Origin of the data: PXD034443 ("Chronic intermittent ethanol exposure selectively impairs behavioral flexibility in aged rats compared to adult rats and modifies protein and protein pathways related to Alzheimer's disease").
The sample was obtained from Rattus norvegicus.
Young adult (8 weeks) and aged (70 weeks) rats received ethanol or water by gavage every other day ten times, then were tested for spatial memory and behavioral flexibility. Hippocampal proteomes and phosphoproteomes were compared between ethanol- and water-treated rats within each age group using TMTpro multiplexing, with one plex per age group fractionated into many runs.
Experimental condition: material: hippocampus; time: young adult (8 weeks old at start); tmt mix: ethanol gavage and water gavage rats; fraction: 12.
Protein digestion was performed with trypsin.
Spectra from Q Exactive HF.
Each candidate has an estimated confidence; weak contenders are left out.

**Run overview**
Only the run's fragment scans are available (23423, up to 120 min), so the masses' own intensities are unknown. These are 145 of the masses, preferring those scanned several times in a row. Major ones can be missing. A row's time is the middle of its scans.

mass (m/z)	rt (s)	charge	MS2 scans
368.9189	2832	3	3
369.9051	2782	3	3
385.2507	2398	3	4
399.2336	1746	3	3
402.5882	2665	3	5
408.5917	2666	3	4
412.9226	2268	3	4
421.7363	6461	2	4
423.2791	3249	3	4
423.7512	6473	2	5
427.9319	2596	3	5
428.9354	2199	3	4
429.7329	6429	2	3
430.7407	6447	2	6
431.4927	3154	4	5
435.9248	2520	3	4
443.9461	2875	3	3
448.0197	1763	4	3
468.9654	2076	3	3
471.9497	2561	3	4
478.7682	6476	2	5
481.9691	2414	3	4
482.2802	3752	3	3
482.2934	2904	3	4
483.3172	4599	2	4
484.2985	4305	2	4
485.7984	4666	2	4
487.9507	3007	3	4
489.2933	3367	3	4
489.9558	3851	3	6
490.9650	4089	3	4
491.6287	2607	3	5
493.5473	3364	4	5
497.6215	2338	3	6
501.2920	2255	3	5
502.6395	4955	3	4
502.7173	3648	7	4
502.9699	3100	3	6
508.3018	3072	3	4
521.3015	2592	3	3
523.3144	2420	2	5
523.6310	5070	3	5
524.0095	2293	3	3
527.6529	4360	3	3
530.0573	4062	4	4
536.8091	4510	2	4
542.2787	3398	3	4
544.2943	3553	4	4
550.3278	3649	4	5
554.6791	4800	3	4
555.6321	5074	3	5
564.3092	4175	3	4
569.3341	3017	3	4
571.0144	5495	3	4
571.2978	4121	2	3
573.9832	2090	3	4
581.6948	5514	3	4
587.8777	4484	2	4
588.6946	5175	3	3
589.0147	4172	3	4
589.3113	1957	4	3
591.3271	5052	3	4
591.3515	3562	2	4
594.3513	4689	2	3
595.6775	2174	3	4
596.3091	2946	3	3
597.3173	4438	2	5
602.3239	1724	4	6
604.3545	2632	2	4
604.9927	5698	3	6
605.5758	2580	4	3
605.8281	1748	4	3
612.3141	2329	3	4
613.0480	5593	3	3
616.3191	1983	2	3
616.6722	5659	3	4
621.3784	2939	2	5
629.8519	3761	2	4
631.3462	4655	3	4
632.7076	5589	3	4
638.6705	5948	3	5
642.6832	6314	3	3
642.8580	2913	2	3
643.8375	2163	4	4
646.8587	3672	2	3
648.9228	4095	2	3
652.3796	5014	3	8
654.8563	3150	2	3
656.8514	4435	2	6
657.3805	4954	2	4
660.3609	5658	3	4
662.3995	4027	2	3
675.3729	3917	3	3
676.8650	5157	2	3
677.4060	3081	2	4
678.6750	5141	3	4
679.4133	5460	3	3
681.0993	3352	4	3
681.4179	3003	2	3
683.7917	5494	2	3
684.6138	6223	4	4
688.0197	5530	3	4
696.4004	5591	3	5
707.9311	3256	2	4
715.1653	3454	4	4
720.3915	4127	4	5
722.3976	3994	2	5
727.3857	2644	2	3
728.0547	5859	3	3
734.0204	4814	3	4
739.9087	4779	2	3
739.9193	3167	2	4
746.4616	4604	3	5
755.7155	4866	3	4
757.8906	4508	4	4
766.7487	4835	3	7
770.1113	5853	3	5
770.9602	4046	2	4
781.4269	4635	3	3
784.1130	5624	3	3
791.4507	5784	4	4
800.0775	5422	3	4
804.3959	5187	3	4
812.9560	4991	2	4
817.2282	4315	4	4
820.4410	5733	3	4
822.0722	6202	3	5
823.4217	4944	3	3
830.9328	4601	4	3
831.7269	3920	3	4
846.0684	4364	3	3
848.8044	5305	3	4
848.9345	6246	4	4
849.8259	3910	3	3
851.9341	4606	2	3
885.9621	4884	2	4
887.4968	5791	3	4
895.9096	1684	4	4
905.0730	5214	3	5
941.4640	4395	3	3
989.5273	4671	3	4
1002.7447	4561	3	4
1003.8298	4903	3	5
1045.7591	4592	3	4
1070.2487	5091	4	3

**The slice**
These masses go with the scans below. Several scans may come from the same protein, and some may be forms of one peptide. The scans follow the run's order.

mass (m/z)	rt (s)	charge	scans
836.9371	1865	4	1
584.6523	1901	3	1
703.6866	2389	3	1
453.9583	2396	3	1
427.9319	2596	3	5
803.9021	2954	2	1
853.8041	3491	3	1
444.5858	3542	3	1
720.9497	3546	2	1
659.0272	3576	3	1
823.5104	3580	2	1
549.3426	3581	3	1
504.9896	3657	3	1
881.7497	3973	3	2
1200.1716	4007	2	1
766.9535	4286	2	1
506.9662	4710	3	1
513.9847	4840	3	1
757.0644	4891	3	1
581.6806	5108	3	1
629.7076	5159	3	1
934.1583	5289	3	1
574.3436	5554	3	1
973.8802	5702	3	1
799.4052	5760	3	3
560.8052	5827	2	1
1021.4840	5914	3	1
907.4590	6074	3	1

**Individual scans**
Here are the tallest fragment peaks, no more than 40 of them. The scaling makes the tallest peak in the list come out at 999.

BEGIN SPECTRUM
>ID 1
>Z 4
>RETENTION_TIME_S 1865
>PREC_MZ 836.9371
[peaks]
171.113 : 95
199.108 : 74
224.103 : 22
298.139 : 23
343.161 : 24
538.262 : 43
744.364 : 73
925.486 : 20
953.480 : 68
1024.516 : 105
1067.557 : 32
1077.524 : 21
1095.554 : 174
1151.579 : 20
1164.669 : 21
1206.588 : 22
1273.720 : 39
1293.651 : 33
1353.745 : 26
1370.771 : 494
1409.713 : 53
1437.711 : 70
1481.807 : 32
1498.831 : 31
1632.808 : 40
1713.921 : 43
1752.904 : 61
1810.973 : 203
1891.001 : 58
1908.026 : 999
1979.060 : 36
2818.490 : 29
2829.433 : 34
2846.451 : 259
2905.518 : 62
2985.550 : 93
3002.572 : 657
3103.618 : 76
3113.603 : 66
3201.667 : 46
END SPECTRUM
Fragment matches: 744.364 = y6; 1273.720 = y8 +PK[+304.2071]; 1370.771 = y9 +P; 1498.831 = y10 +Q; 1713.921 = y12 +SQ; 1810.973 = y13 +P; 1908.026 = y14 +P; 1979.060 = y15 +A; 2818.490 = y24; 2905.518 = y25 +S; 3002.572 = y26 +P; 3103.618 = y27 +T; 1067.557 = y28+++ +P; 343.161 = b4; 1437.711 = b16; 1353.745 = y9-NH3; 1481.807 = y10-NH3; 1891.001 = y14-NH3; 2985.550 = y26-NH3; 224.103 = b3-H2O; 1409.713 = a16; 171.113 = internal-PT-CO; 199.108 = internal-PT; 538.262 = internal-PPSQQ
Best hit: GSPTPSGTRPTAGQAAPPSQQPPK[+304.2071]PQEQSR, 0.90

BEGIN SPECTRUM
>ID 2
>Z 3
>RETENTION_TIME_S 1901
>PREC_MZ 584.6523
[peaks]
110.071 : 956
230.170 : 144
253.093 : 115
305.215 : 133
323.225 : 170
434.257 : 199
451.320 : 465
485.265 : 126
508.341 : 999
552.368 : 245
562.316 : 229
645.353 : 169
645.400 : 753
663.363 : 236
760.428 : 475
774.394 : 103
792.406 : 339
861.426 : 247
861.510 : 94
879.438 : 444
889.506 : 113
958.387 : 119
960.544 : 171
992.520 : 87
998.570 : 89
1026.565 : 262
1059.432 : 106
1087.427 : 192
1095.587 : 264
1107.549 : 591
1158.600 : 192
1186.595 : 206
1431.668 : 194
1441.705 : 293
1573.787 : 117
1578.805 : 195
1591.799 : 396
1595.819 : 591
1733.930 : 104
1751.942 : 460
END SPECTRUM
Fragment matches: 451.320 = y1 +K[+304.2071]; 508.341 = y2 +G; 645.400 = y3 +H; 760.428 = y4 +D; 960.544 = y6 +SI; 434.257 = b1 +[+304.2071]-E; 562.316 = b2 +Q; 663.363 = b3 +T; 792.406 = b4 +E; 879.438 = b5 +S; 992.520 = b6 +I; 1107.549 = b7 +D; 645.353 = b3-H2O; 774.394 = b4-H2O; 861.426 = b5-H2O; 1751.942 = prec; 253.093 = internal-DH; 110.071 = imm. H; 305.215 = intact tag
Best hit: [+304.2071]-EQTESIDHGK[+304.2071], 0.99

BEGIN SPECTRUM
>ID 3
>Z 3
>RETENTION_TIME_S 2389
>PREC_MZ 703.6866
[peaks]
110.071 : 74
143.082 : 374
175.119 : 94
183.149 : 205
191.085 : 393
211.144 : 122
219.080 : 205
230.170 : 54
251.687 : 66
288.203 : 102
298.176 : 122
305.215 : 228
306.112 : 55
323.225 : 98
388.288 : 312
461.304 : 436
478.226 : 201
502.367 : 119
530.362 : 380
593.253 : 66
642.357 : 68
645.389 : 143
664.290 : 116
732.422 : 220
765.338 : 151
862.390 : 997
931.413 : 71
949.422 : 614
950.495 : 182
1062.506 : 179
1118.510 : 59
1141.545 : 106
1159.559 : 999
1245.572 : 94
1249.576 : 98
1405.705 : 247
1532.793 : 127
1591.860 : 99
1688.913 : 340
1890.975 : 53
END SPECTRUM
Fragment matches: 175.119 = y1 +R; 478.226 = y4 +ESS; 593.253 = y5 +D; 664.290 = y6 +A; 765.338 = y7 +T; 862.390 = y8 +P; 949.422 = y9 +S; 1062.506 = y10 +L; 1159.559 = y11 +P; 1591.860 = y12 +K[+304.2071]; 1688.913 = y13 +P; 1890.975 = y15 +SD; 219.080 = b2 +SM; 306.112 = b3 +S; 950.495 = b6 +DPK[+304.2071]; 931.413 = y9-H2O; 1141.545 = y11-H2O; 191.085 = a2; 183.149 = internal-PL-CO; 211.144 = internal-PL; 298.176 = internal-PLS; 502.367 = internal-PK[+304.2071]-CO; 530.362 = internal-PK[+304.2071]; 645.389 = internal-DPK[+304.2071]; 732.422 = internal-SDPK[+304.2071]; 305.215 = intact tag
Best hit: SMSDPK[+304.2071]PLSPTADESSR, 0.99

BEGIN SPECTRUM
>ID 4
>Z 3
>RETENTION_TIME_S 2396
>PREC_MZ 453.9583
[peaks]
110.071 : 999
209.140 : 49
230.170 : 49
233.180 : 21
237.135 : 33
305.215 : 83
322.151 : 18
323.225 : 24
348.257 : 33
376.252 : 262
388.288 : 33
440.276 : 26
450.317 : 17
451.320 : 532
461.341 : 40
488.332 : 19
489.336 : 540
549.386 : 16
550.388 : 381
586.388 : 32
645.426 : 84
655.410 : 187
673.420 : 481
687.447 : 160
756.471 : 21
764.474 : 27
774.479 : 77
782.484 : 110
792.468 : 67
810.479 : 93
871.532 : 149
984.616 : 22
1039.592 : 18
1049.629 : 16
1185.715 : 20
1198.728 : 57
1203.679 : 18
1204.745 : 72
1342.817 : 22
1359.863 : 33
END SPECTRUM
Fragment matches: 451.320 = y1 +K[+304.2071]; 550.388 = y2 +V; 687.447 = y3 +H; 774.479 = y4 +S; 871.532 = y5 +P; 984.616 = y6 +L; 376.252 = b1 +[+304.2071]-A; 489.336 = b2 +L; 586.388 = b3 +P; 673.420 = b4 +S; 810.479 = b5 +H; 756.471 = y4-H2O; 655.410 = b4-H2O; 792.468 = b5-H2O; 348.257 = a1; 461.341 = a2; 645.426 = a4; 782.484 = a5; 1359.863 = prec; 209.140 = internal-HV-CO; 237.135 = internal-HV; 322.151 = internal-PSH; 110.071 = imm. H; 305.215 = intact tag
Best hit: [+304.2071]-ALPSHVK[+304.2071], 0.99

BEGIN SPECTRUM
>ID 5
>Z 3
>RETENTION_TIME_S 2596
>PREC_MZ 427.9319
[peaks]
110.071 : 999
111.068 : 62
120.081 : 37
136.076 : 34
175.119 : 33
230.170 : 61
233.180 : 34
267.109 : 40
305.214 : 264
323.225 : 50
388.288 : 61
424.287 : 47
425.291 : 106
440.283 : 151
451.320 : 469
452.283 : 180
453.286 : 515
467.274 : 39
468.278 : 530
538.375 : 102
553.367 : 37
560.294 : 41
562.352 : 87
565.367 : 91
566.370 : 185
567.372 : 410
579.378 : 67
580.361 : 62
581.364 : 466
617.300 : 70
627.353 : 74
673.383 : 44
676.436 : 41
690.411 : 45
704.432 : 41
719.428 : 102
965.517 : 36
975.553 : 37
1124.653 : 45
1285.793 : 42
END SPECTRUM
Fragment matches: no assignments
Best hit: no confident match

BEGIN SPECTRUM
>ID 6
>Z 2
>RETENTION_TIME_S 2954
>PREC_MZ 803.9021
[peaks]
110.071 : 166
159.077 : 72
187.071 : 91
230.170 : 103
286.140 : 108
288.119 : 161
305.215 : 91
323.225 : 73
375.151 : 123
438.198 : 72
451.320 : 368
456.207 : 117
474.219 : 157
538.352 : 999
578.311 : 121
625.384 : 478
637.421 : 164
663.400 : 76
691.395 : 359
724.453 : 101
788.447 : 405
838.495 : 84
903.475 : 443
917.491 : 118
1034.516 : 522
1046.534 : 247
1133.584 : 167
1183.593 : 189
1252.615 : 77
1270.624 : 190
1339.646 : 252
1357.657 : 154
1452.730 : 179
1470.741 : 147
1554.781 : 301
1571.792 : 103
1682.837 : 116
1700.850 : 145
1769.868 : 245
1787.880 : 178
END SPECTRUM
Fragment matches: 451.320 = y1 +K[+304.2071]; 538.352 = y2 +S; 625.384 = y3 +S; 788.447 = y4 +Y; 903.475 = y5 +D; 1034.516 = y6 +M; 1133.584 = y7 +V; 474.219 = b5; 456.207 = b5-H2O; 159.077 = internal-TG; 187.071 = internal-GE; 286.140 = internal-GEV; 288.119 = internal-TGE; 375.151 = internal-STGE; 305.215 = intact tag
Best hit: VSTGEVMDYSSK[+304.2071], 0.99

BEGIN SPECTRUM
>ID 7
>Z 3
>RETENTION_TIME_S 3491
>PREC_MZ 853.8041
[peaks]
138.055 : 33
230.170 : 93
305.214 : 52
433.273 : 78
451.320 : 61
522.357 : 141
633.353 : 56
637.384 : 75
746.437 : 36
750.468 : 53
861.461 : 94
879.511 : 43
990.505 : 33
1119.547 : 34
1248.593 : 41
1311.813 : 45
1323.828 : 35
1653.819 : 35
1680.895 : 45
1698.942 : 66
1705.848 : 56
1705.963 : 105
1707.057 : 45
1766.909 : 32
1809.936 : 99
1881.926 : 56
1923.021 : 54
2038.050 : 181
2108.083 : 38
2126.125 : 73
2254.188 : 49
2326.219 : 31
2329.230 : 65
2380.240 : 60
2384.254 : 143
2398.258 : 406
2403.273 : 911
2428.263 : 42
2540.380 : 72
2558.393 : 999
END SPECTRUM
Fragment matches: 451.320 = y1 +K[+304.2071]; 522.357 = y2 +A; 637.384 = y3 +D; 750.468 = y4 +I; 879.511 = y5 +E; 1311.813 = y6 +K[+304.2071]; 1698.942 = y9 +EEE; 433.273 = b1 +[+304.2071]-Q; 633.353 = b3 +AE; 746.437 = b4 +L; 861.461 = b5 +D; 990.505 = b6 +E; 1119.547 = b7 +E; 1248.593 = b8 +E; 1680.895 = b9 +K[+304.2071]; 1809.936 = b10 +E; 1923.021 = b11 +I; 2038.050 = b12 +D; 305.214 = intact tag
Best hit: [+304.2071]-QAELDEEEK[+304.2071]EIDAK[+304.2071], 0.99

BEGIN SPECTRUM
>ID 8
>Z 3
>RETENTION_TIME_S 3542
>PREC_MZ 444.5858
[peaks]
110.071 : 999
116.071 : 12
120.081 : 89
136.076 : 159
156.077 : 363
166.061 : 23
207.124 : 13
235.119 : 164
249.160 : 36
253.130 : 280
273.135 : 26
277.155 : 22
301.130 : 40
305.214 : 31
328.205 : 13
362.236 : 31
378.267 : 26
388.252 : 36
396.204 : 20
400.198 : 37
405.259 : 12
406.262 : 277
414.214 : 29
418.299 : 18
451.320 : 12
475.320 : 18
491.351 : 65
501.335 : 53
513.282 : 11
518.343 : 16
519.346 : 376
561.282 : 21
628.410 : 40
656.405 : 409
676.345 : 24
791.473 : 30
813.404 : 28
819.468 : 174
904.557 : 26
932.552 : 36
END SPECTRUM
Fragment matches: 156.077 = y1 +H; 253.130 = y2 +P; 400.198 = y3 +F; 513.282 = y4 +I; 676.345 = y5 +Y; 813.404 = y6 +H; 406.262 = b1 +[+304.2071]-T; 519.346 = b2 +I; 656.405 = b3 +H; 819.468 = b4 +Y; 932.552 = b5 +I; 235.119 = y2-H2O; 501.335 = b2-H2O; 378.267 = a1; 491.351 = a2; 628.410 = a3; 791.473 = a4; 904.557 = a5; 249.160 = internal-YI-CO; 273.135 = internal-HY-CO; 277.155 = internal-YI; 301.130 = internal-HY; 414.214 = internal-IHY; 561.282 = internal-HYIF; 110.071 = imm. H; 120.081 = imm. F; 136.076 = imm. Y; 305.214 = intact tag
Best hit: [+304.2071]-TIHYIFPH, 0.99

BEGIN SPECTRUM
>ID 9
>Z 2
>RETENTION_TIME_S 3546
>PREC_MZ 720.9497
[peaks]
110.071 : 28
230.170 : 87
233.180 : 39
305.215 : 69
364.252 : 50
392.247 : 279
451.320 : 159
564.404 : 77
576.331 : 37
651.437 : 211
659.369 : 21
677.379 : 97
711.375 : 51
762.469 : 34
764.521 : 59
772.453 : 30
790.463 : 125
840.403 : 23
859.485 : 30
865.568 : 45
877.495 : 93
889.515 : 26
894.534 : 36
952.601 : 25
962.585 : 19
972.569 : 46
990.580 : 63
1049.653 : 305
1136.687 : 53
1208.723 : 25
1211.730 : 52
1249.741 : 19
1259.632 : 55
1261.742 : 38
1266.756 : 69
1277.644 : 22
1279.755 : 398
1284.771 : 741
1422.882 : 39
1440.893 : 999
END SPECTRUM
Fragment matches: 451.320 = y1 +K[+304.2071]; 564.404 = y2 +L; 651.437 = y3 +S; 764.521 = y4 +I; 865.568 = y5 +T; 952.601 = y6 +S; 1049.653 = y7 +P; 392.247 = b1 +[+304.2071]-S; 576.331 = b3 +PS; 677.379 = b4 +T; 790.463 = b5 +I; 877.495 = b6 +S; 990.580 = b7 +L; 659.369 = b4-H2O; 772.453 = b5-H2O; 859.485 = b6-H2O; 972.569 = b7-H2O; 364.252 = a1; 762.469 = a5; 962.585 = a7; 1440.893 = prec; 305.215 = intact tag
Best hit: [+304.2071]-SPSTISLK[+304.2071], 0.99

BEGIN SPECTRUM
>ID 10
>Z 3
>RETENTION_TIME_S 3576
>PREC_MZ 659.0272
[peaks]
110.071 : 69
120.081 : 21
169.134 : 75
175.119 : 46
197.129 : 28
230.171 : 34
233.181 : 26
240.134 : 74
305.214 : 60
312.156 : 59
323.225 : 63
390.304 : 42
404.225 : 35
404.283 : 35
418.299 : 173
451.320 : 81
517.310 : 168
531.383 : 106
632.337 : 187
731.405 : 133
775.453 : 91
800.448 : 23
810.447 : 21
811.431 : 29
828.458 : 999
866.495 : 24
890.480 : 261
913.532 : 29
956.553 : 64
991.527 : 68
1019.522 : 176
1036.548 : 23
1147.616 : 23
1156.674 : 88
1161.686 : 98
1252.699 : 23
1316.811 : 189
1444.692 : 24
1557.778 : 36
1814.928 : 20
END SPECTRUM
Fragment matches: 175.119 = y1 +R; 404.225 = y4 +TAG; 517.310 = y5 +L; 632.337 = y6 +D; 731.405 = y7 +V; 828.458 = y8 +P; 1147.616 = b7; 811.431 = y8-NH3; 169.134 = internal-PV-CO; 197.129 = internal-PV; 312.156 = internal-PVD; 305.214 = intact tag
Best hit: IIEDDEK[+304.2071]PVDLTAGR, 0.99

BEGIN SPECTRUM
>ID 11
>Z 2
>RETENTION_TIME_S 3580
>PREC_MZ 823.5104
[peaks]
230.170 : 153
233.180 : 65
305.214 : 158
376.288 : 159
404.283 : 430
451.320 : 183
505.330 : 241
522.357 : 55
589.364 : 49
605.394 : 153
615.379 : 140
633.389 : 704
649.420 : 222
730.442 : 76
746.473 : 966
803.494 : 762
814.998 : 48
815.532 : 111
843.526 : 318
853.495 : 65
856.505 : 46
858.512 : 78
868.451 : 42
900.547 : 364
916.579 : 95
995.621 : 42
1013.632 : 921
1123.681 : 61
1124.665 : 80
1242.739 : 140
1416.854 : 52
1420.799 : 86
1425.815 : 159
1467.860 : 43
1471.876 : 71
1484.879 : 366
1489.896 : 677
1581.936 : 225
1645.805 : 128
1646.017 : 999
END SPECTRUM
Fragment matches: 451.320 = y1 +K[+304.2071]; 649.420 = y3 +PT; 746.473 = y4 +P; 803.494 = y5 +G; 916.579 = y6 +L; 1013.632 = y7 +P; 1242.739 = y9 +TQ; 404.283 = b1 +[+304.2071]-V; 505.330 = b2 +T; 633.389 = b3 +Q; 730.442 = b4 +P; 843.526 = b5 +L; 900.547 = b6 +G; 995.621 = y7-H2O; 1123.681 = y8-H2O; 1124.665 = y8-NH3; 615.379 = b3-H2O; 376.288 = a1; 605.394 = a3; 815.532 = a5; 814.998 = prec-NH3++; 1646.017 = prec; 305.214 = intact tag
Best hit: [+304.2071]-VTQPLGPPTK[+304.2071], 0.99

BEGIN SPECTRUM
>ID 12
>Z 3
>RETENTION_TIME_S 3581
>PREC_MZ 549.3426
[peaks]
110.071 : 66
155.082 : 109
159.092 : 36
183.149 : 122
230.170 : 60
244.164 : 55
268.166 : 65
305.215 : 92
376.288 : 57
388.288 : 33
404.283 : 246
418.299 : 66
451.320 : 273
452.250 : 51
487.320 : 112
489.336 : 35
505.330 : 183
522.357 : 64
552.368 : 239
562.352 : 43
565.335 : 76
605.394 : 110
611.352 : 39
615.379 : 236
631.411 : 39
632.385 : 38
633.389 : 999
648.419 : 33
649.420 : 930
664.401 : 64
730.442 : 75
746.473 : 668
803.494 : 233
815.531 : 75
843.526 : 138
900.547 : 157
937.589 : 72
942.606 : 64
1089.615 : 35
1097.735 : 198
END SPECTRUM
The same neutral mass as scan 11, in a different charge state and at about the same time. The peaks in common include scan 11's b3, b4, b5, b6, y1, y3, y4 and y5.
Fragment matches: 451.320 = y1 +K[+304.2071]; 552.368 = y2 +T; 649.420 = y3 +P; 746.473 = y4 +P; 803.494 = y5 +G; 404.283 = b1 +[+304.2071]-V; 505.330 = b2 +T; 633.389 = b3 +Q; 730.442 = b4 +P; 843.526 = b5 +L; 900.547 = b6 +G; 631.411 = y3-H2O; 487.320 = b2-H2O; 615.379 = b3-H2O; 376.288 = a1; 605.394 = a3; 815.531 = a5; 155.082 = internal-GP; 268.166 = internal-PLG; 305.215 = intact tag
Best hit: [+304.2071]-VTQPLGPPTK[+304.2071], 0.99

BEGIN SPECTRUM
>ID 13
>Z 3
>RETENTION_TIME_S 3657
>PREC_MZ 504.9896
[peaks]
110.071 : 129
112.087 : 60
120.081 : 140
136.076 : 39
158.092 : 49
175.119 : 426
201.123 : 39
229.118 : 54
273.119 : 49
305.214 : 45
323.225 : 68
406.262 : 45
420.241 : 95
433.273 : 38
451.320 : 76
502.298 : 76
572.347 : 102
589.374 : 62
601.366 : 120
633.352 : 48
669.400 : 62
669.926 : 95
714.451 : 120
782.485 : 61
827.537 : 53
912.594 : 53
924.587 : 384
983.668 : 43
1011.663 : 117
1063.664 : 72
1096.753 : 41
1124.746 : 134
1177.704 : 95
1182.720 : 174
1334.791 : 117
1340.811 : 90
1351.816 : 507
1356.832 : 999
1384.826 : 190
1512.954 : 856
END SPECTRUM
Fragment matches: 175.119 = y1 +R; 502.298 = y4 +LVD; 601.366 = y5 +V; 714.451 = y6 +L; 827.537 = y7 +L; 924.587 = y8 +P; 433.273 = b1 +[+304.2071]-Q; 589.374 = b2 +R; 912.594 = b5 +PLL; 1011.663 = b6 +V; 1124.746 = b7 +L; 669.926 = b9++ +VD; 158.092 = y1-NH3; 273.119 = y2-NH3; 1063.664 = y9-NH3; 572.347 = b2-NH3; 669.400 = b3-NH3; 782.485 = b4-NH3; 983.668 = a6; 1096.753 = a7; 1512.954 = prec; 112.087 = imm. R-NH3; 305.214 = intact tag
Best hit: [+304.2071]-QRPLLVLVDR, 0.99

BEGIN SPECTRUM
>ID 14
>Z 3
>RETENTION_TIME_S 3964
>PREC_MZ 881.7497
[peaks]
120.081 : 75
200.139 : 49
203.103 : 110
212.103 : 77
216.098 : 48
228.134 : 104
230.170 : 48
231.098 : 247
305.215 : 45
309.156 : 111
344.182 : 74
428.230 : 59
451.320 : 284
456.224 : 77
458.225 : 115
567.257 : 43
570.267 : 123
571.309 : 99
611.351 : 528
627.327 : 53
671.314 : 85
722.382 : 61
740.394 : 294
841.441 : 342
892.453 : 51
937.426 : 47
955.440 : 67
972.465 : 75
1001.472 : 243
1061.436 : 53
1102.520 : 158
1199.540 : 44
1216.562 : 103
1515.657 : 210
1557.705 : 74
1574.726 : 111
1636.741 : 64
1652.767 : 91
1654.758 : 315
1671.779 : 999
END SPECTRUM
Fragment matches: 451.320 = y1 +K[+304.2071]; 611.351 = y2 +C[+57.0215]; 740.394 = y3 +E; 841.441 = y4 +T; 1001.472 = y5 +C[+57.0215]; 1102.520 = y6 +T; 1216.562 = y7 +N; 1574.726 = y10 +PNF; 1671.779 = y11 +P; 231.098 = b2 +TE; 344.182 = b3 +L; 458.225 = b4 +N; 571.309 = b5 +L; 972.465 = b9; 722.382 = y3-H2O; 1199.540 = y7-NH3; 1557.705 = y10-NH3; 1654.758 = y11-NH3; 955.440 = b9-NH3; 203.103 = a2; 200.139 = internal-LN-CO; 212.103 = internal-PN; 216.098 = internal-SQ; 228.134 = internal-LN; 309.156 = internal-PPN; 456.224 = internal-PPNF; 570.267 = internal-PPNFN; 671.314 = internal-PPNFNT; 120.081 = imm. F; 305.215 = intact tag
Best hit: TELNLGSQEPPNFNTC[+57.0215]TEC[+57.0215]K[+304.2071], 0.99

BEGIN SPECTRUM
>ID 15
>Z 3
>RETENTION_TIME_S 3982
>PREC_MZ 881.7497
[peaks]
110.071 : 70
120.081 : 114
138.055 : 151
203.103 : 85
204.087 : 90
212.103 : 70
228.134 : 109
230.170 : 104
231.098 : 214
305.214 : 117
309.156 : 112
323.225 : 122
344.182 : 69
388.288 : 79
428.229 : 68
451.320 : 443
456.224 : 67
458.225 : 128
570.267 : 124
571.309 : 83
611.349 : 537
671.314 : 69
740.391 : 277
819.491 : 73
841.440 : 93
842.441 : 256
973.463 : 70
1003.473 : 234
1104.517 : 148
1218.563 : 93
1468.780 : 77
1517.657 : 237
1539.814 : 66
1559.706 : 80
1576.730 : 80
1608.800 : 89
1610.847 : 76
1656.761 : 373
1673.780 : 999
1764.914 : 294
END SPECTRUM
The same precursor as scan 14 and at about the same time. The peaks in common include that scan's b2, b3, b4, b5, y1, y2, y3 and y4.
Fragment matches: 451.320 = y1 +K[+304.2071]; 611.349 = y2 +C[+57.0215]; 740.391 = y3 +E; 841.440 = y4 +T; 231.098 = b2 +TE; 344.182 = b3 +L; 458.225 = b4 +N; 571.309 = b5 +L; 203.103 = a2; 309.156 = internal-PPN; 456.224 = internal-PPNF; 570.267 = internal-PPNFN; 671.314 = internal-PPNFNT; 120.081 = imm. F; 305.214 = intact tag
Best hit: TELNLGSQEPPNFNTC[+57.0215]TEC[+57.0215]K[+304.2071], 0.90

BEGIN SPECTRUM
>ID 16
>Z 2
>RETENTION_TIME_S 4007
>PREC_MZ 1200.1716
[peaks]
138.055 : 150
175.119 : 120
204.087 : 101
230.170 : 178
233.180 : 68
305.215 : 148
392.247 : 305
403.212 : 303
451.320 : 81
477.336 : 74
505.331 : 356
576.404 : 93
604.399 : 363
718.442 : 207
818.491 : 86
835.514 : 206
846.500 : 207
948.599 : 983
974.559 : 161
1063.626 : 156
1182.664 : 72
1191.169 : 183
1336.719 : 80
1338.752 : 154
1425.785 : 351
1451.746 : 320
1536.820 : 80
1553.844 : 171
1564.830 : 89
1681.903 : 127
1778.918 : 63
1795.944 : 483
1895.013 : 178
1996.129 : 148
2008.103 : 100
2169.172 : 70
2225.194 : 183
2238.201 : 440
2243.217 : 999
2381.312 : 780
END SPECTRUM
Fragment matches: 175.119 = y1 +R; 403.212 = y3 +PM; 835.514 = y4 +K[+304.2071]; 948.599 = y5 +I; 1063.626 = y6 +D; 1338.752 = y8 +FQ; 1425.785 = y9 +S; 1553.844 = y10 +Q; 1681.903 = y11 +Q; 1795.944 = y12 +N; 1895.013 = y13 +V; 2008.103 = y14 +L; 392.247 = b1 +[+304.2071]-S; 505.331 = b2 +L; 604.399 = b3 +V; 718.442 = b4 +N; 846.500 = b5 +Q; 974.559 = b6 +Q; 1336.719 = b9 +SFQ; 1451.746 = b10 +D; 1564.830 = b11 +I; 818.491 = y4-NH3; 1536.820 = y10-NH3; 1778.918 = y12-NH3; 477.336 = a2; 576.404 = a3; 1191.169 = prec-H2O++; 305.215 = intact tag
Best hit: [+304.2071]-SLVNQQSFQDIK[+304.2071]PMR, 0.99

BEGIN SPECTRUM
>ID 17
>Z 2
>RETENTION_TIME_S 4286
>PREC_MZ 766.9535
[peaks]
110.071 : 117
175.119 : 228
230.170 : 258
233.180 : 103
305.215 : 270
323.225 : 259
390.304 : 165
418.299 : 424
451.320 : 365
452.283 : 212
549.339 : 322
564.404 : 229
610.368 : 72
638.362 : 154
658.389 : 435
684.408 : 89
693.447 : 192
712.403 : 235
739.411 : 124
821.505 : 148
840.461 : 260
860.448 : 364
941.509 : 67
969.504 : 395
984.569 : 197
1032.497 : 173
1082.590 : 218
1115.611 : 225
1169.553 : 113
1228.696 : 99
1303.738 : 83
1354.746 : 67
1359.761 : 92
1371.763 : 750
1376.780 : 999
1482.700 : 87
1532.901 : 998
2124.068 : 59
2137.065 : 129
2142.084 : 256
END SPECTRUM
Fragment matches: 451.320 = y1 +K[+304.2071]; 564.404 = y2 +L; 693.447 = y3 +E; 821.505 = y4 +Q; 984.569 = y5 +Y; 1115.611 = y6 +M; 418.299 = b1 +[+304.2071]-L; 549.339 = b2 +M; 712.403 = b3 +Y; 840.461 = b4 +Q; 969.504 = b5 +E; 1082.590 = b6 +L; 390.304 = a1; 684.408 = a3; 941.509 = a5; 1532.901 = prec; 305.215 = intact tag
Best hit: [+304.2071]-LMYQELK[+304.2071], 0.99

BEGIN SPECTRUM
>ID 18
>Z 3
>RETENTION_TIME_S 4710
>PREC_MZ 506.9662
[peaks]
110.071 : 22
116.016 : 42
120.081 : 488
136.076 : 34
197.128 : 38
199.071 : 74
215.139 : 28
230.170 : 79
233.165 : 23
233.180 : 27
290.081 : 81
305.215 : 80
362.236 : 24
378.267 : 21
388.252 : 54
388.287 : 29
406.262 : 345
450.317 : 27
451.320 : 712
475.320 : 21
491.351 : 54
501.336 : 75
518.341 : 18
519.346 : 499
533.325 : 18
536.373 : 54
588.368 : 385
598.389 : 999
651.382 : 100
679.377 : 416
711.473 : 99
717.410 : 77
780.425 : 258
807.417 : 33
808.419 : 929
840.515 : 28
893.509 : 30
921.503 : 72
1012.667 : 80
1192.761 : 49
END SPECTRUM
Fragment matches: 451.320 = y1 +K[+304.2071]; 598.389 = y2 +F; 711.473 = y3 +I; 840.515 = y4 +E; 406.262 = b1 +[+304.2071]-T; 519.346 = b2 +L; 679.377 = b3 +C[+57.0215]; 808.419 = b4 +E; 921.503 = b5 +I; 501.336 = b2-H2O; 378.267 = a1; 491.351 = a2; 651.382 = a3; 780.425 = a4; 893.509 = a5; 290.081 = internal-C[+57.0215]E; 120.081 = imm. F; 305.215 = intact tag
Best hit: [+304.2071]-TLC[+57.0215]EIFK[+304.2071], 0.99

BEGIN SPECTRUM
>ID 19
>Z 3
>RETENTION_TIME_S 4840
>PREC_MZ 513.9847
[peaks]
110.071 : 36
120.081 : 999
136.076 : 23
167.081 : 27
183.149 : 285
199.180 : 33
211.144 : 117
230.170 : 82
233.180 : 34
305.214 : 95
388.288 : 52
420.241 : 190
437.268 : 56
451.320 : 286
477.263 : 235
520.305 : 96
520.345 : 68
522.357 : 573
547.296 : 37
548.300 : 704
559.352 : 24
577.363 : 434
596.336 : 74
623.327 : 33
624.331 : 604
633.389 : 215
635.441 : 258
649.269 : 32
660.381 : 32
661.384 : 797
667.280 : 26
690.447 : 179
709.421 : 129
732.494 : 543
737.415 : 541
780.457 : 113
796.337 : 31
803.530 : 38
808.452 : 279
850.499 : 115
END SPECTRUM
Fragment matches: 451.320 = y1 +K[+304.2071]; 522.357 = y2 +A; 635.441 = y3 +L; 732.494 = y4 +P; 420.241 = b1 +[+304.2071]-D; 548.300 = b2 +Q; 661.384 = b3 +L; 808.452 = b4 +F; 520.305 = a2; 633.389 = a3; 780.457 = a4; 183.149 = internal-PL-CO; 211.144 = internal-PL; 120.081 = imm. F; 305.214 = intact tag
Best hit: [+304.2071]-DQLFPLAK[+304.2071], 0.99

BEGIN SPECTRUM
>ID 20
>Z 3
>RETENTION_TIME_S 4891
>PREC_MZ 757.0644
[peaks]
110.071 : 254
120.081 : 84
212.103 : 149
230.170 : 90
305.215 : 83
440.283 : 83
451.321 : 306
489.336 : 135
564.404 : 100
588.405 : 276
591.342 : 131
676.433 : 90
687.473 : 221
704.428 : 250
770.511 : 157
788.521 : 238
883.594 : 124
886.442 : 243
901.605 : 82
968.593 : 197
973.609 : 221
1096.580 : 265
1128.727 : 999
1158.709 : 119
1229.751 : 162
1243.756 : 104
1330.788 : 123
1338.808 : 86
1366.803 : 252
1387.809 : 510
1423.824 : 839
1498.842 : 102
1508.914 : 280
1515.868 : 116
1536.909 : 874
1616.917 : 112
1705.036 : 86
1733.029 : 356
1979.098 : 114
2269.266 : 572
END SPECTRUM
Fragment matches: 886.442 = y7; 1096.580 = y9 +PL; 591.342 = b3 +[+304.2071]-TQG; 704.428 = b4 +L; 676.433 = a4; 305.215 = intact tag
Best hit: [+304.2071]-TQGLPNEEPLPEGWEIR, 0.90

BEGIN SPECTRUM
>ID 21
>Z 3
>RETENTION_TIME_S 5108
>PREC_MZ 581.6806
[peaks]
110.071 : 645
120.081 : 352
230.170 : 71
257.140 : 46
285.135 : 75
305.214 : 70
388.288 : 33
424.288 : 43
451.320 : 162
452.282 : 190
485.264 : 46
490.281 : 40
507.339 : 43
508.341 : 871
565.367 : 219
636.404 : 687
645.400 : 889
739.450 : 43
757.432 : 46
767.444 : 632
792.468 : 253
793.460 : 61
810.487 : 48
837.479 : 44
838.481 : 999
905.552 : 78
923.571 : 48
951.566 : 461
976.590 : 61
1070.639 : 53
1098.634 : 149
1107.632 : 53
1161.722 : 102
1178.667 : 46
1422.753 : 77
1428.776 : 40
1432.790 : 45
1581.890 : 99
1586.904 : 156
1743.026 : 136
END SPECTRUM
Fragment matches: 451.320 = y1 +K[+304.2071]; 508.341 = y2 +G; 645.400 = y3 +H; 792.468 = y4 +F; 905.552 = y5 +L; 976.590 = y6 +A; 1107.632 = y7 +M; 1178.667 = y8 +A; 452.282 = b1 +[+304.2071]-F; 565.367 = b2 +I; 636.404 = b3 +A; 767.444 = b4 +M; 838.481 = b5 +A; 951.566 = b6 +L; 1098.634 = b7 +F; 424.288 = a1; 739.450 = a4; 810.487 = a5; 923.571 = a6; 1070.639 = a7; 1743.026 = prec; 257.140 = internal-FH-CO; 285.135 = internal-FH; 110.071 = imm. H; 120.081 = imm. F; 305.214 = intact tag
Best hit: [+304.2071]-FIAMALFHGK[+304.2071], 0.99

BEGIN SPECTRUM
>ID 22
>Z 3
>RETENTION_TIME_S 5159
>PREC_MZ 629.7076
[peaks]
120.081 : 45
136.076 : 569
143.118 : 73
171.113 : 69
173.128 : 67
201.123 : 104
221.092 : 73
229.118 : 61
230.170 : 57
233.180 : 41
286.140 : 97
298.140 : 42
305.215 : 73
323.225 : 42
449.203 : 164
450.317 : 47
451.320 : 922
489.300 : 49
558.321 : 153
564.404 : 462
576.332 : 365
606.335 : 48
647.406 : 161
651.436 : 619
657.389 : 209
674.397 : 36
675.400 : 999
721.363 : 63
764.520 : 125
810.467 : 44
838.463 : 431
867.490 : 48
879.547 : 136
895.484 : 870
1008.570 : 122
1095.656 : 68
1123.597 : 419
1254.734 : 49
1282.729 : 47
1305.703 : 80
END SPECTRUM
Fragment matches: 451.320 = y1 +K[+304.2071]; 564.404 = y2 +I; 651.436 = y3 +S; 764.520 = y4 +L; 879.547 = y5 +D; 489.300 = b2 +[+304.2071]-PS; 576.332 = b3 +S; 675.400 = b4 +V; 838.463 = b5 +Y; 895.484 = b6 +G; 1008.570 = b7 +L; 1123.597 = b8 +D; 558.321 = b3-H2O; 657.389 = b4-H2O; 1305.703 = b10-H2O; 647.406 = a4; 810.467 = a5; 867.490 = a6; 143.118 = internal-GL-CO; 171.113 = internal-GL; 173.128 = internal-LS-CO; 201.123 = internal-LS; 221.092 = internal-YG; 229.118 = internal-LD; 286.140 = internal-GLD; 449.203 = internal-YGLD; 136.076 = imm. Y; 305.215 = intact tag
Best hit: [+304.2071]-PSSVYGLDLSIK[+304.2071], 0.99

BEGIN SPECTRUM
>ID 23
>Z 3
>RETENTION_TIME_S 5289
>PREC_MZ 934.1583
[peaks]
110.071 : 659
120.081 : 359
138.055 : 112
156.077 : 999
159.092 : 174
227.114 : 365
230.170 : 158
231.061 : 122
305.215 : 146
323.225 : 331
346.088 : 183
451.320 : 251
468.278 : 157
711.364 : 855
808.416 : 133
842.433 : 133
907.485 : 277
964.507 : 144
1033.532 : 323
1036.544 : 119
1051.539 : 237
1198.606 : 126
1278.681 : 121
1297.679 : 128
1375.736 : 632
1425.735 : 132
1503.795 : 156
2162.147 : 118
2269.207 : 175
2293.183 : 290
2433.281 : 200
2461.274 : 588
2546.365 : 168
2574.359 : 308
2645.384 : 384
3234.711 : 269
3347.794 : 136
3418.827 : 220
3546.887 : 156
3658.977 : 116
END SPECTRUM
Fragment matches: 156.077 = y1 +H; 227.114 = y2 +A; 1278.681 = y11; 1375.736 = y12 +P; 1503.795 = y13 +Q; 468.278 = b1 +[+304.2071]-Y; 711.364 = b4 +GGE; 808.416 = b5 +P; 907.485 = b6 +V; 964.507 = b7 +G; 1051.539 = b8 +S; 1198.606 = b9 +F; 1297.679 = b10 +V; 1425.735 = b11 +Q; 2162.147 = b17; 2293.183 = b18 +M; 2461.274 = b20 +PA; 2574.359 = b21 +I; 2645.384 = b22 +A; 1036.544 = y19-H2O++; 1033.532 = b8-H2O; 2433.281 = a20; 2546.365 = a21; 110.071 = imm. H; 120.081 = imm. F; 305.215 = intact tag
Best hit: [+304.2071]-YGGEPVGSFVQPC[+57.0215]LRPLMPAIAH, 0.99

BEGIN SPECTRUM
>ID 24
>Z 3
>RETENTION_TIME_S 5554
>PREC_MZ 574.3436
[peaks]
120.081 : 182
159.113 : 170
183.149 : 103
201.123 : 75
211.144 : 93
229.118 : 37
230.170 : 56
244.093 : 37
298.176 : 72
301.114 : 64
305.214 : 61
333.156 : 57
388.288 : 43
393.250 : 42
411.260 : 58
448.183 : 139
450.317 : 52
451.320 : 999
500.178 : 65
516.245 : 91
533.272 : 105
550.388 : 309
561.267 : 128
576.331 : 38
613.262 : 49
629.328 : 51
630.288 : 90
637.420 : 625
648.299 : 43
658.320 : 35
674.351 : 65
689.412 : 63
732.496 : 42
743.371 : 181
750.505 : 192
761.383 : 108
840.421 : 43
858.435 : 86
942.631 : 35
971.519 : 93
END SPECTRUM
Fragment matches: 451.320 = y1 +K[+304.2071]; 550.388 = y2 +V; 637.420 = y3 +S; 750.505 = y4 +L; 333.156 = b3 +FGQ; 448.183 = b4 +D; 561.267 = b5 +I; 674.351 = b6 +I; 761.383 = b7 +S; 858.435 = b8 +P; 971.519 = b9 +L; 732.496 = y4-H2O; 942.631 = y6-H2O; 743.371 = b7-H2O; 840.421 = b8-H2O; 533.272 = a5; 183.149 = internal-PL-CO; 201.123 = internal-IS; 211.144 = internal-PL; 229.118 = internal-DI; 244.093 = internal-QD; 298.176 = internal-ISP; 301.114 = internal-GQD; 411.260 = internal-IISP; 120.081 = imm. F; 305.214 = intact tag
Best hit: FGQDIISPLLSVK[+304.2071], 0.99

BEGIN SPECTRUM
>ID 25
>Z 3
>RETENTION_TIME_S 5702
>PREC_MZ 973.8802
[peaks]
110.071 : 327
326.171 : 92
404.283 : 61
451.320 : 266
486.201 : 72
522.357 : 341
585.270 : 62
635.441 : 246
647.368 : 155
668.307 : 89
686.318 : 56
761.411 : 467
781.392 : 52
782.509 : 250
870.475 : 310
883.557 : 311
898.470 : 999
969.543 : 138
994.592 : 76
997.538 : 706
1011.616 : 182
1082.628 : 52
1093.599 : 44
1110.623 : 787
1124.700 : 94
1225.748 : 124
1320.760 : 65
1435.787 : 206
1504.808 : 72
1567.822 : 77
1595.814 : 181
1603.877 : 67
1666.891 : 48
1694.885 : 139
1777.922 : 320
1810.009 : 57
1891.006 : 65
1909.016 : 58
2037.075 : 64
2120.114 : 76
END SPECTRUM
Fragment matches: 451.320 = y1 +K[+304.2071]; 522.357 = y2 +A; 635.441 = y3 +L; 782.509 = y4 +F; 883.557 = y5 +T; 1011.616 = y6 +Q; 1124.700 = y7 +L; 1225.748 = y8 +T; 1810.009 = y13; 404.283 = b1 +[+304.2071]-V; 647.368 = b4 +GAD; 761.411 = b5 +N; 898.470 = b6 +H; 997.538 = b7 +V; 1110.623 = b8 +L; 1320.760 = b10 +PL; 1435.787 = b11 +D; 1595.814 = b12 +C[+57.0215]; 1694.885 = b13 +V; 1909.016 = b15 +TL; 2037.075 = b16 +Q; 994.592 = y6-NH3; 1093.599 = b8-NH3; 1777.922 = b14-H2O; 1891.006 = b15-H2O; 2120.114 = b17-H2O; 870.475 = a6; 969.543 = a7; 1082.628 = a8; 1567.822 = a12; 1666.891 = a13; 326.171 = internal-PLD; 486.201 = internal-PLDC[+57.0215]; 585.270 = internal-PLDC[+57.0215]V; 686.318 = internal-PLDC[+57.0215]VT; 110.071 = imm. H
Best hit: [+304.2071]-VGADNHVLPLDC[+57.0215]VTLQTFLAK[+304.2071], 0.99

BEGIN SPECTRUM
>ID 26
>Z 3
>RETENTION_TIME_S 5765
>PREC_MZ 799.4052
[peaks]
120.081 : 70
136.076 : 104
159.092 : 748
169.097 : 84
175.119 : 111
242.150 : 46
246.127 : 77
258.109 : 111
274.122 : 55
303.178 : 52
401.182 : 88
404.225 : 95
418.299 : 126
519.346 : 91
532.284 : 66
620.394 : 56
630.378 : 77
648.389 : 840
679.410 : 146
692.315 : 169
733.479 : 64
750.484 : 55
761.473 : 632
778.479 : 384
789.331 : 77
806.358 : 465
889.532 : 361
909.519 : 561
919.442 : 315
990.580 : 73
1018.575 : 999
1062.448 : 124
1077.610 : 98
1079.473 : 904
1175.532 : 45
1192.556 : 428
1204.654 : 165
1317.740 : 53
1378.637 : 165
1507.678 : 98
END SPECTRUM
Fragment matches: 175.119 = y1 +R; 303.178 = y2 +Q; 404.225 = y3 +T; 532.284 = y4 +Q; 692.315 = y5 +C[+57.0215]; 806.358 = y6 +N; 919.442 = y7 +L; 1079.473 = y8 +C[+57.0215]; 1192.556 = y9 +L; 1378.637 = y10 +W; 1507.678 = y11 +E; 418.299 = b1 +[+304.2071]-L; 519.346 = b2 +T; 648.389 = b3 +E; 761.473 = b4 +I; 889.532 = b5 +Q; 1018.575 = b6 +E; 1204.654 = b7 +W; 1317.740 = b8 +L; 789.331 = y6-NH3; 1062.448 = y8-NH3; 1175.532 = y9-NH3; 630.378 = b3-H2O; 620.394 = a3; 733.479 = a4; 990.580 = a6; 242.150 = internal-IQ; 246.127 = internal-LC[+57.0215]-CO; 258.109 = internal-QE; 274.122 = internal-LC[+57.0215]; 159.092 = imm. W
Best hit: [+304.2071]-LTEIQEWLC[+57.0215]LNC[+57.0215]QTQR, 0.99

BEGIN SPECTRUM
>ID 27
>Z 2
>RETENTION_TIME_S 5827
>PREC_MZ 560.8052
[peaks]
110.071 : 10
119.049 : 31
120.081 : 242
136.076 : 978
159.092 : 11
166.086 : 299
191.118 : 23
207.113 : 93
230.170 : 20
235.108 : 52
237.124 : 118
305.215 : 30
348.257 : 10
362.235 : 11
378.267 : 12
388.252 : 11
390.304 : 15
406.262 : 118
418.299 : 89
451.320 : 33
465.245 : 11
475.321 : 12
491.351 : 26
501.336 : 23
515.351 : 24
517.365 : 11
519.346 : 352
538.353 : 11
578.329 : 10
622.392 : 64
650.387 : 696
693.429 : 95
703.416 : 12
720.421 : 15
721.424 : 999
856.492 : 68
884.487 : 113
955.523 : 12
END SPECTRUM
Fragment matches: 166.086 = y1 +F; 237.124 = y2 +A; 406.262 = b1 +[+304.2071]-T; 519.346 = b2 +L; 650.387 = b3 +M; 721.424 = b4 +A; 884.487 = b5 +Y; 955.523 = b6 +A; 501.336 = b2-H2O; 703.416 = b4-H2O; 378.267 = a1; 491.351 = a2; 622.392 = a3; 693.429 = a4; 856.492 = a5; 207.113 = internal-AY-CO; 235.108 = internal-AY; 120.081 = imm. F; 136.076 = imm. Y; 305.215 = intact tag
Best hit: [+304.2071]-TLMAYAF, 0.99

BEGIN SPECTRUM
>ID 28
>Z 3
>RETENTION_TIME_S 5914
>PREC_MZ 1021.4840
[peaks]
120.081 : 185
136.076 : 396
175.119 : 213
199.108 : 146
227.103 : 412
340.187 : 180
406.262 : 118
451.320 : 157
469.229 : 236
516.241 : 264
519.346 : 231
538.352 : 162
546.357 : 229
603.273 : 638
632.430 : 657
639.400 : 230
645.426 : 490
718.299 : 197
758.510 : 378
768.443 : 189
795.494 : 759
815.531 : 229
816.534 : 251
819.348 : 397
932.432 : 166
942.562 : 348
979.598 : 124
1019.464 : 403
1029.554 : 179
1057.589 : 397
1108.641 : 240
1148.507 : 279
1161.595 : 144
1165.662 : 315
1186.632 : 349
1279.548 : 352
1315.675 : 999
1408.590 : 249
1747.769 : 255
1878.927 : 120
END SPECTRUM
Fragment matches: 175.119 = y1 +R; 516.241 = y4 +PED; 603.273 = y5 +S; 718.299 = y6 +D; 819.348 = y7 +T; 932.432 = y8 +L; 1019.464 = y9 +S; 1148.507 = y10 +E; 1279.548 = y11 +M; 1408.590 = y12 +E; 1747.769 = y15 +PEL; 406.262 = b1 +[+304.2071]-T; 519.346 = b2 +I; 632.430 = b3 +L; 795.494 = b4 +Y; 942.562 = b5 +F; 1057.589 = b6 +D; 1186.632 = b7 +E; 1315.675 = b8 +E; 199.108 = internal-EP-CO; 227.103 = internal-EP; 340.187 = internal-PEL; 469.229 = internal-EPEL; 120.081 = imm. F; 136.076 = imm. Y
Best hit: [+304.2071]-TILYFDEEPELEMESLTDSPEDR, 0.99
Further peaks fit a co-eluting peptide: [+304.2071]-GALVLGYEGWLAGYQM[+15.9949]NFETSK[+304.2071] (3+, m/z 1020.20): 451.320 = y1; 538.352 = y2; 546.357 = b3; 639.400 = y3; 645.426 = b4; 758.510 = b5; 768.443 = y4; 815.531 = b6; 1029.554 = y6

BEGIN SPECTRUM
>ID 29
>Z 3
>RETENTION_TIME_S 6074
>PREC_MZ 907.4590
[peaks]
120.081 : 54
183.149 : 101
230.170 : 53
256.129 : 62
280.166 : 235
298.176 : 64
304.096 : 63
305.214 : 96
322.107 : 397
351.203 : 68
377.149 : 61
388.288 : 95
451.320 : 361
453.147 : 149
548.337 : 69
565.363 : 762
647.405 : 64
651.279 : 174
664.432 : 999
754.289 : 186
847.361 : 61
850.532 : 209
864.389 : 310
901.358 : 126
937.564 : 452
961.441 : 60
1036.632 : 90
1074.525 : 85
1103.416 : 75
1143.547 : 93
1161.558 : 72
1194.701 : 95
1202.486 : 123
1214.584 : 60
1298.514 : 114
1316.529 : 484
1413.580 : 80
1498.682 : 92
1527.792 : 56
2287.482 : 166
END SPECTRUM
Fragment matches: 451.320 = y1 +K[+304.2071]; 565.363 = y2 +N; 664.432 = y3 +V; 850.532 = y5 +SV; 937.564 = y6 +S; 1036.632 = y7 +V; 1194.701 = y9 +SA; 322.107 = b3 +SSM[+15.9949]; 453.147 = b4 +M; 754.289 = b7 +PGF; 901.358 = b8 +F; 1103.416 = b10 +SD; 1202.486 = b11 +V; 1316.529 = b12 +N; 1413.580 = b13 +P; 548.337 = y2-NH3; 647.405 = y3-NH3; 304.096 = b3-H2O; 1298.514 = b12-H2O; 280.166 = internal-PLS-H2O; 298.176 = internal-PLS; 651.279 = internal-PGFFSD; 120.081 = imm. F; 305.214 = intact tag
Best hit: SSM[+15.9949]MPGFFSDVNPLSAVSSVVNK[+304.2071], 0.99

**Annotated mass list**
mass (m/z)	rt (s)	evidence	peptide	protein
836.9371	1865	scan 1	GSPTPSGTRPTAGQAAPPSQQPPK[+304.2071]PQEQSR	Pclo
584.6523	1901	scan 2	[+304.2071]-EQTESIDHGK[+304.2071]	Pclo
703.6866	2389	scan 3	SMSDPK[+304.2071]PLSPTADESSR	Pclo
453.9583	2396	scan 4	[+304.2071]-ALPSHVK[+304.2071]	Wwp1
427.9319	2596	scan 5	unassigned	-
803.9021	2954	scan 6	VSTGEVMDYSSK[+304.2071]	Pclo
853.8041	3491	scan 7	[+304.2071]-QAELDEEEK[+304.2071]EIDAK[+304.2071]	Pclo (or a close relative)
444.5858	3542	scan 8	[+304.2071]-TIHYIFPH	Pclo
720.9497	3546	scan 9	[+304.2071]-SPSTISLK[+304.2071]	Pclo
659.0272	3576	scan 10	IIEDDEK[+304.2071]PVDLTAGR	Pclo
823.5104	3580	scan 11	[+304.2071]-VTQPLGPPTK[+304.2071]	Nos1
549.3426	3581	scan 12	[+304.2071]-VTQPLGPPTK[+304.2071]	Nos1
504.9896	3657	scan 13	[+304.2071]-QRPLLVLVDR	Scfd1
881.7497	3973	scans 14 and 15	TELNLGSQEPPNFNTC[+57.0215]TEC[+57.0215]K[+304.2071]	Pclo
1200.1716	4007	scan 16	[+304.2071]-SLVNQQSFQDIK[+304.2071]PMR	Rap2b
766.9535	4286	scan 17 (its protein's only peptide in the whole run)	[+304.2071]-LMYQELK[+304.2071]	Pld3 (rests on one peptide)
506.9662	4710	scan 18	[+304.2071]-TLC[+57.0215]EIFK[+304.2071]	Nos1
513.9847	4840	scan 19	[+304.2071]-DQLFPLAK[+304.2071]	Nos1
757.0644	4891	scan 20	[+304.2071]-TQGLPNEEPLPEGWEIR	Wwp1
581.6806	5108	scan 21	[+304.2071]-FIAMALFHGK[+304.2071]	Wwp1
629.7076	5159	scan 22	[+304.2071]-PSSVYGLDLSIK[+304.2071]	Pclo
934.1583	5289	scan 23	[+304.2071]-YGGEPVGSFVQPC[+57.0215]LRPLMPAIAH	Agl
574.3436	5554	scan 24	FGQDIISPLLSVK[+304.2071]	Scfd1
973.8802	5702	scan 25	[+304.2071]-VGADNHVLPLDC[+57.0215]VTLQTFLAK[+304.2071]	Agl
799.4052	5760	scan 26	[+304.2071]-LTEIQEWLC[+57.0215]LNC[+57.0215]QTQR	Pclo
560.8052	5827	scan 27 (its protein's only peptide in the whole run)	[+304.2071]-TLMAYAF	Mug1 (rests on one peptide)
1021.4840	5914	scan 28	[+304.2071]-TILYFDEEPELEMESLTDSPEDR	Pclo
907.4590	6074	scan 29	SSM[+15.9949]MPGFFSDVNPLSAVSSVVNK[+304.2071]	Pclo

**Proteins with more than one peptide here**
- Scans 1, 2, 3, 6, 7, 8, 9, 10, 14, 15, 22, 26, 28 and 29: 13 peptides of Protein piccolo (Pclo, Q9JKS6). These scans cover residues 125-132, 146-168, 825-854, 1015-1034, 1049-1064, 1636-1658, 2867-2881, 2975-2986, 3624-3640, 3730-3743, 4241-4252, 4433-4440 and 4772-4781 of its 5085 residues. 1 of the peptides could also come from a close relative.
- Scans 4, 20 and 21: 3 peptides of NEDD4-like E3 ubiquitin-protein ligase WWP1 (Wwp1, F7FIK1). These scans cover residues 535-551, 608-614 and 709-718 of its 968 residues.
- Scans 11, 12, 18 and 19: 3 peptides of Nitric oxide synthase 1 (Nos1, P29476). These scans cover residues 122-131, 352-359 and 772-778 of its 1429 residues.
- Scans 13 and 24: 2 peptides of Sec1 family domain-containing protein 1 (Scfd1, Q62991). These scans cover residues 46-58 and 249-258 of its 637 residues.
- Scans 23 and 25: 2 peptides of Glycogen debranching enzyme (Agl, A6HVA9). These scans cover residues 115-135 and 596-618 of its 1532 residues.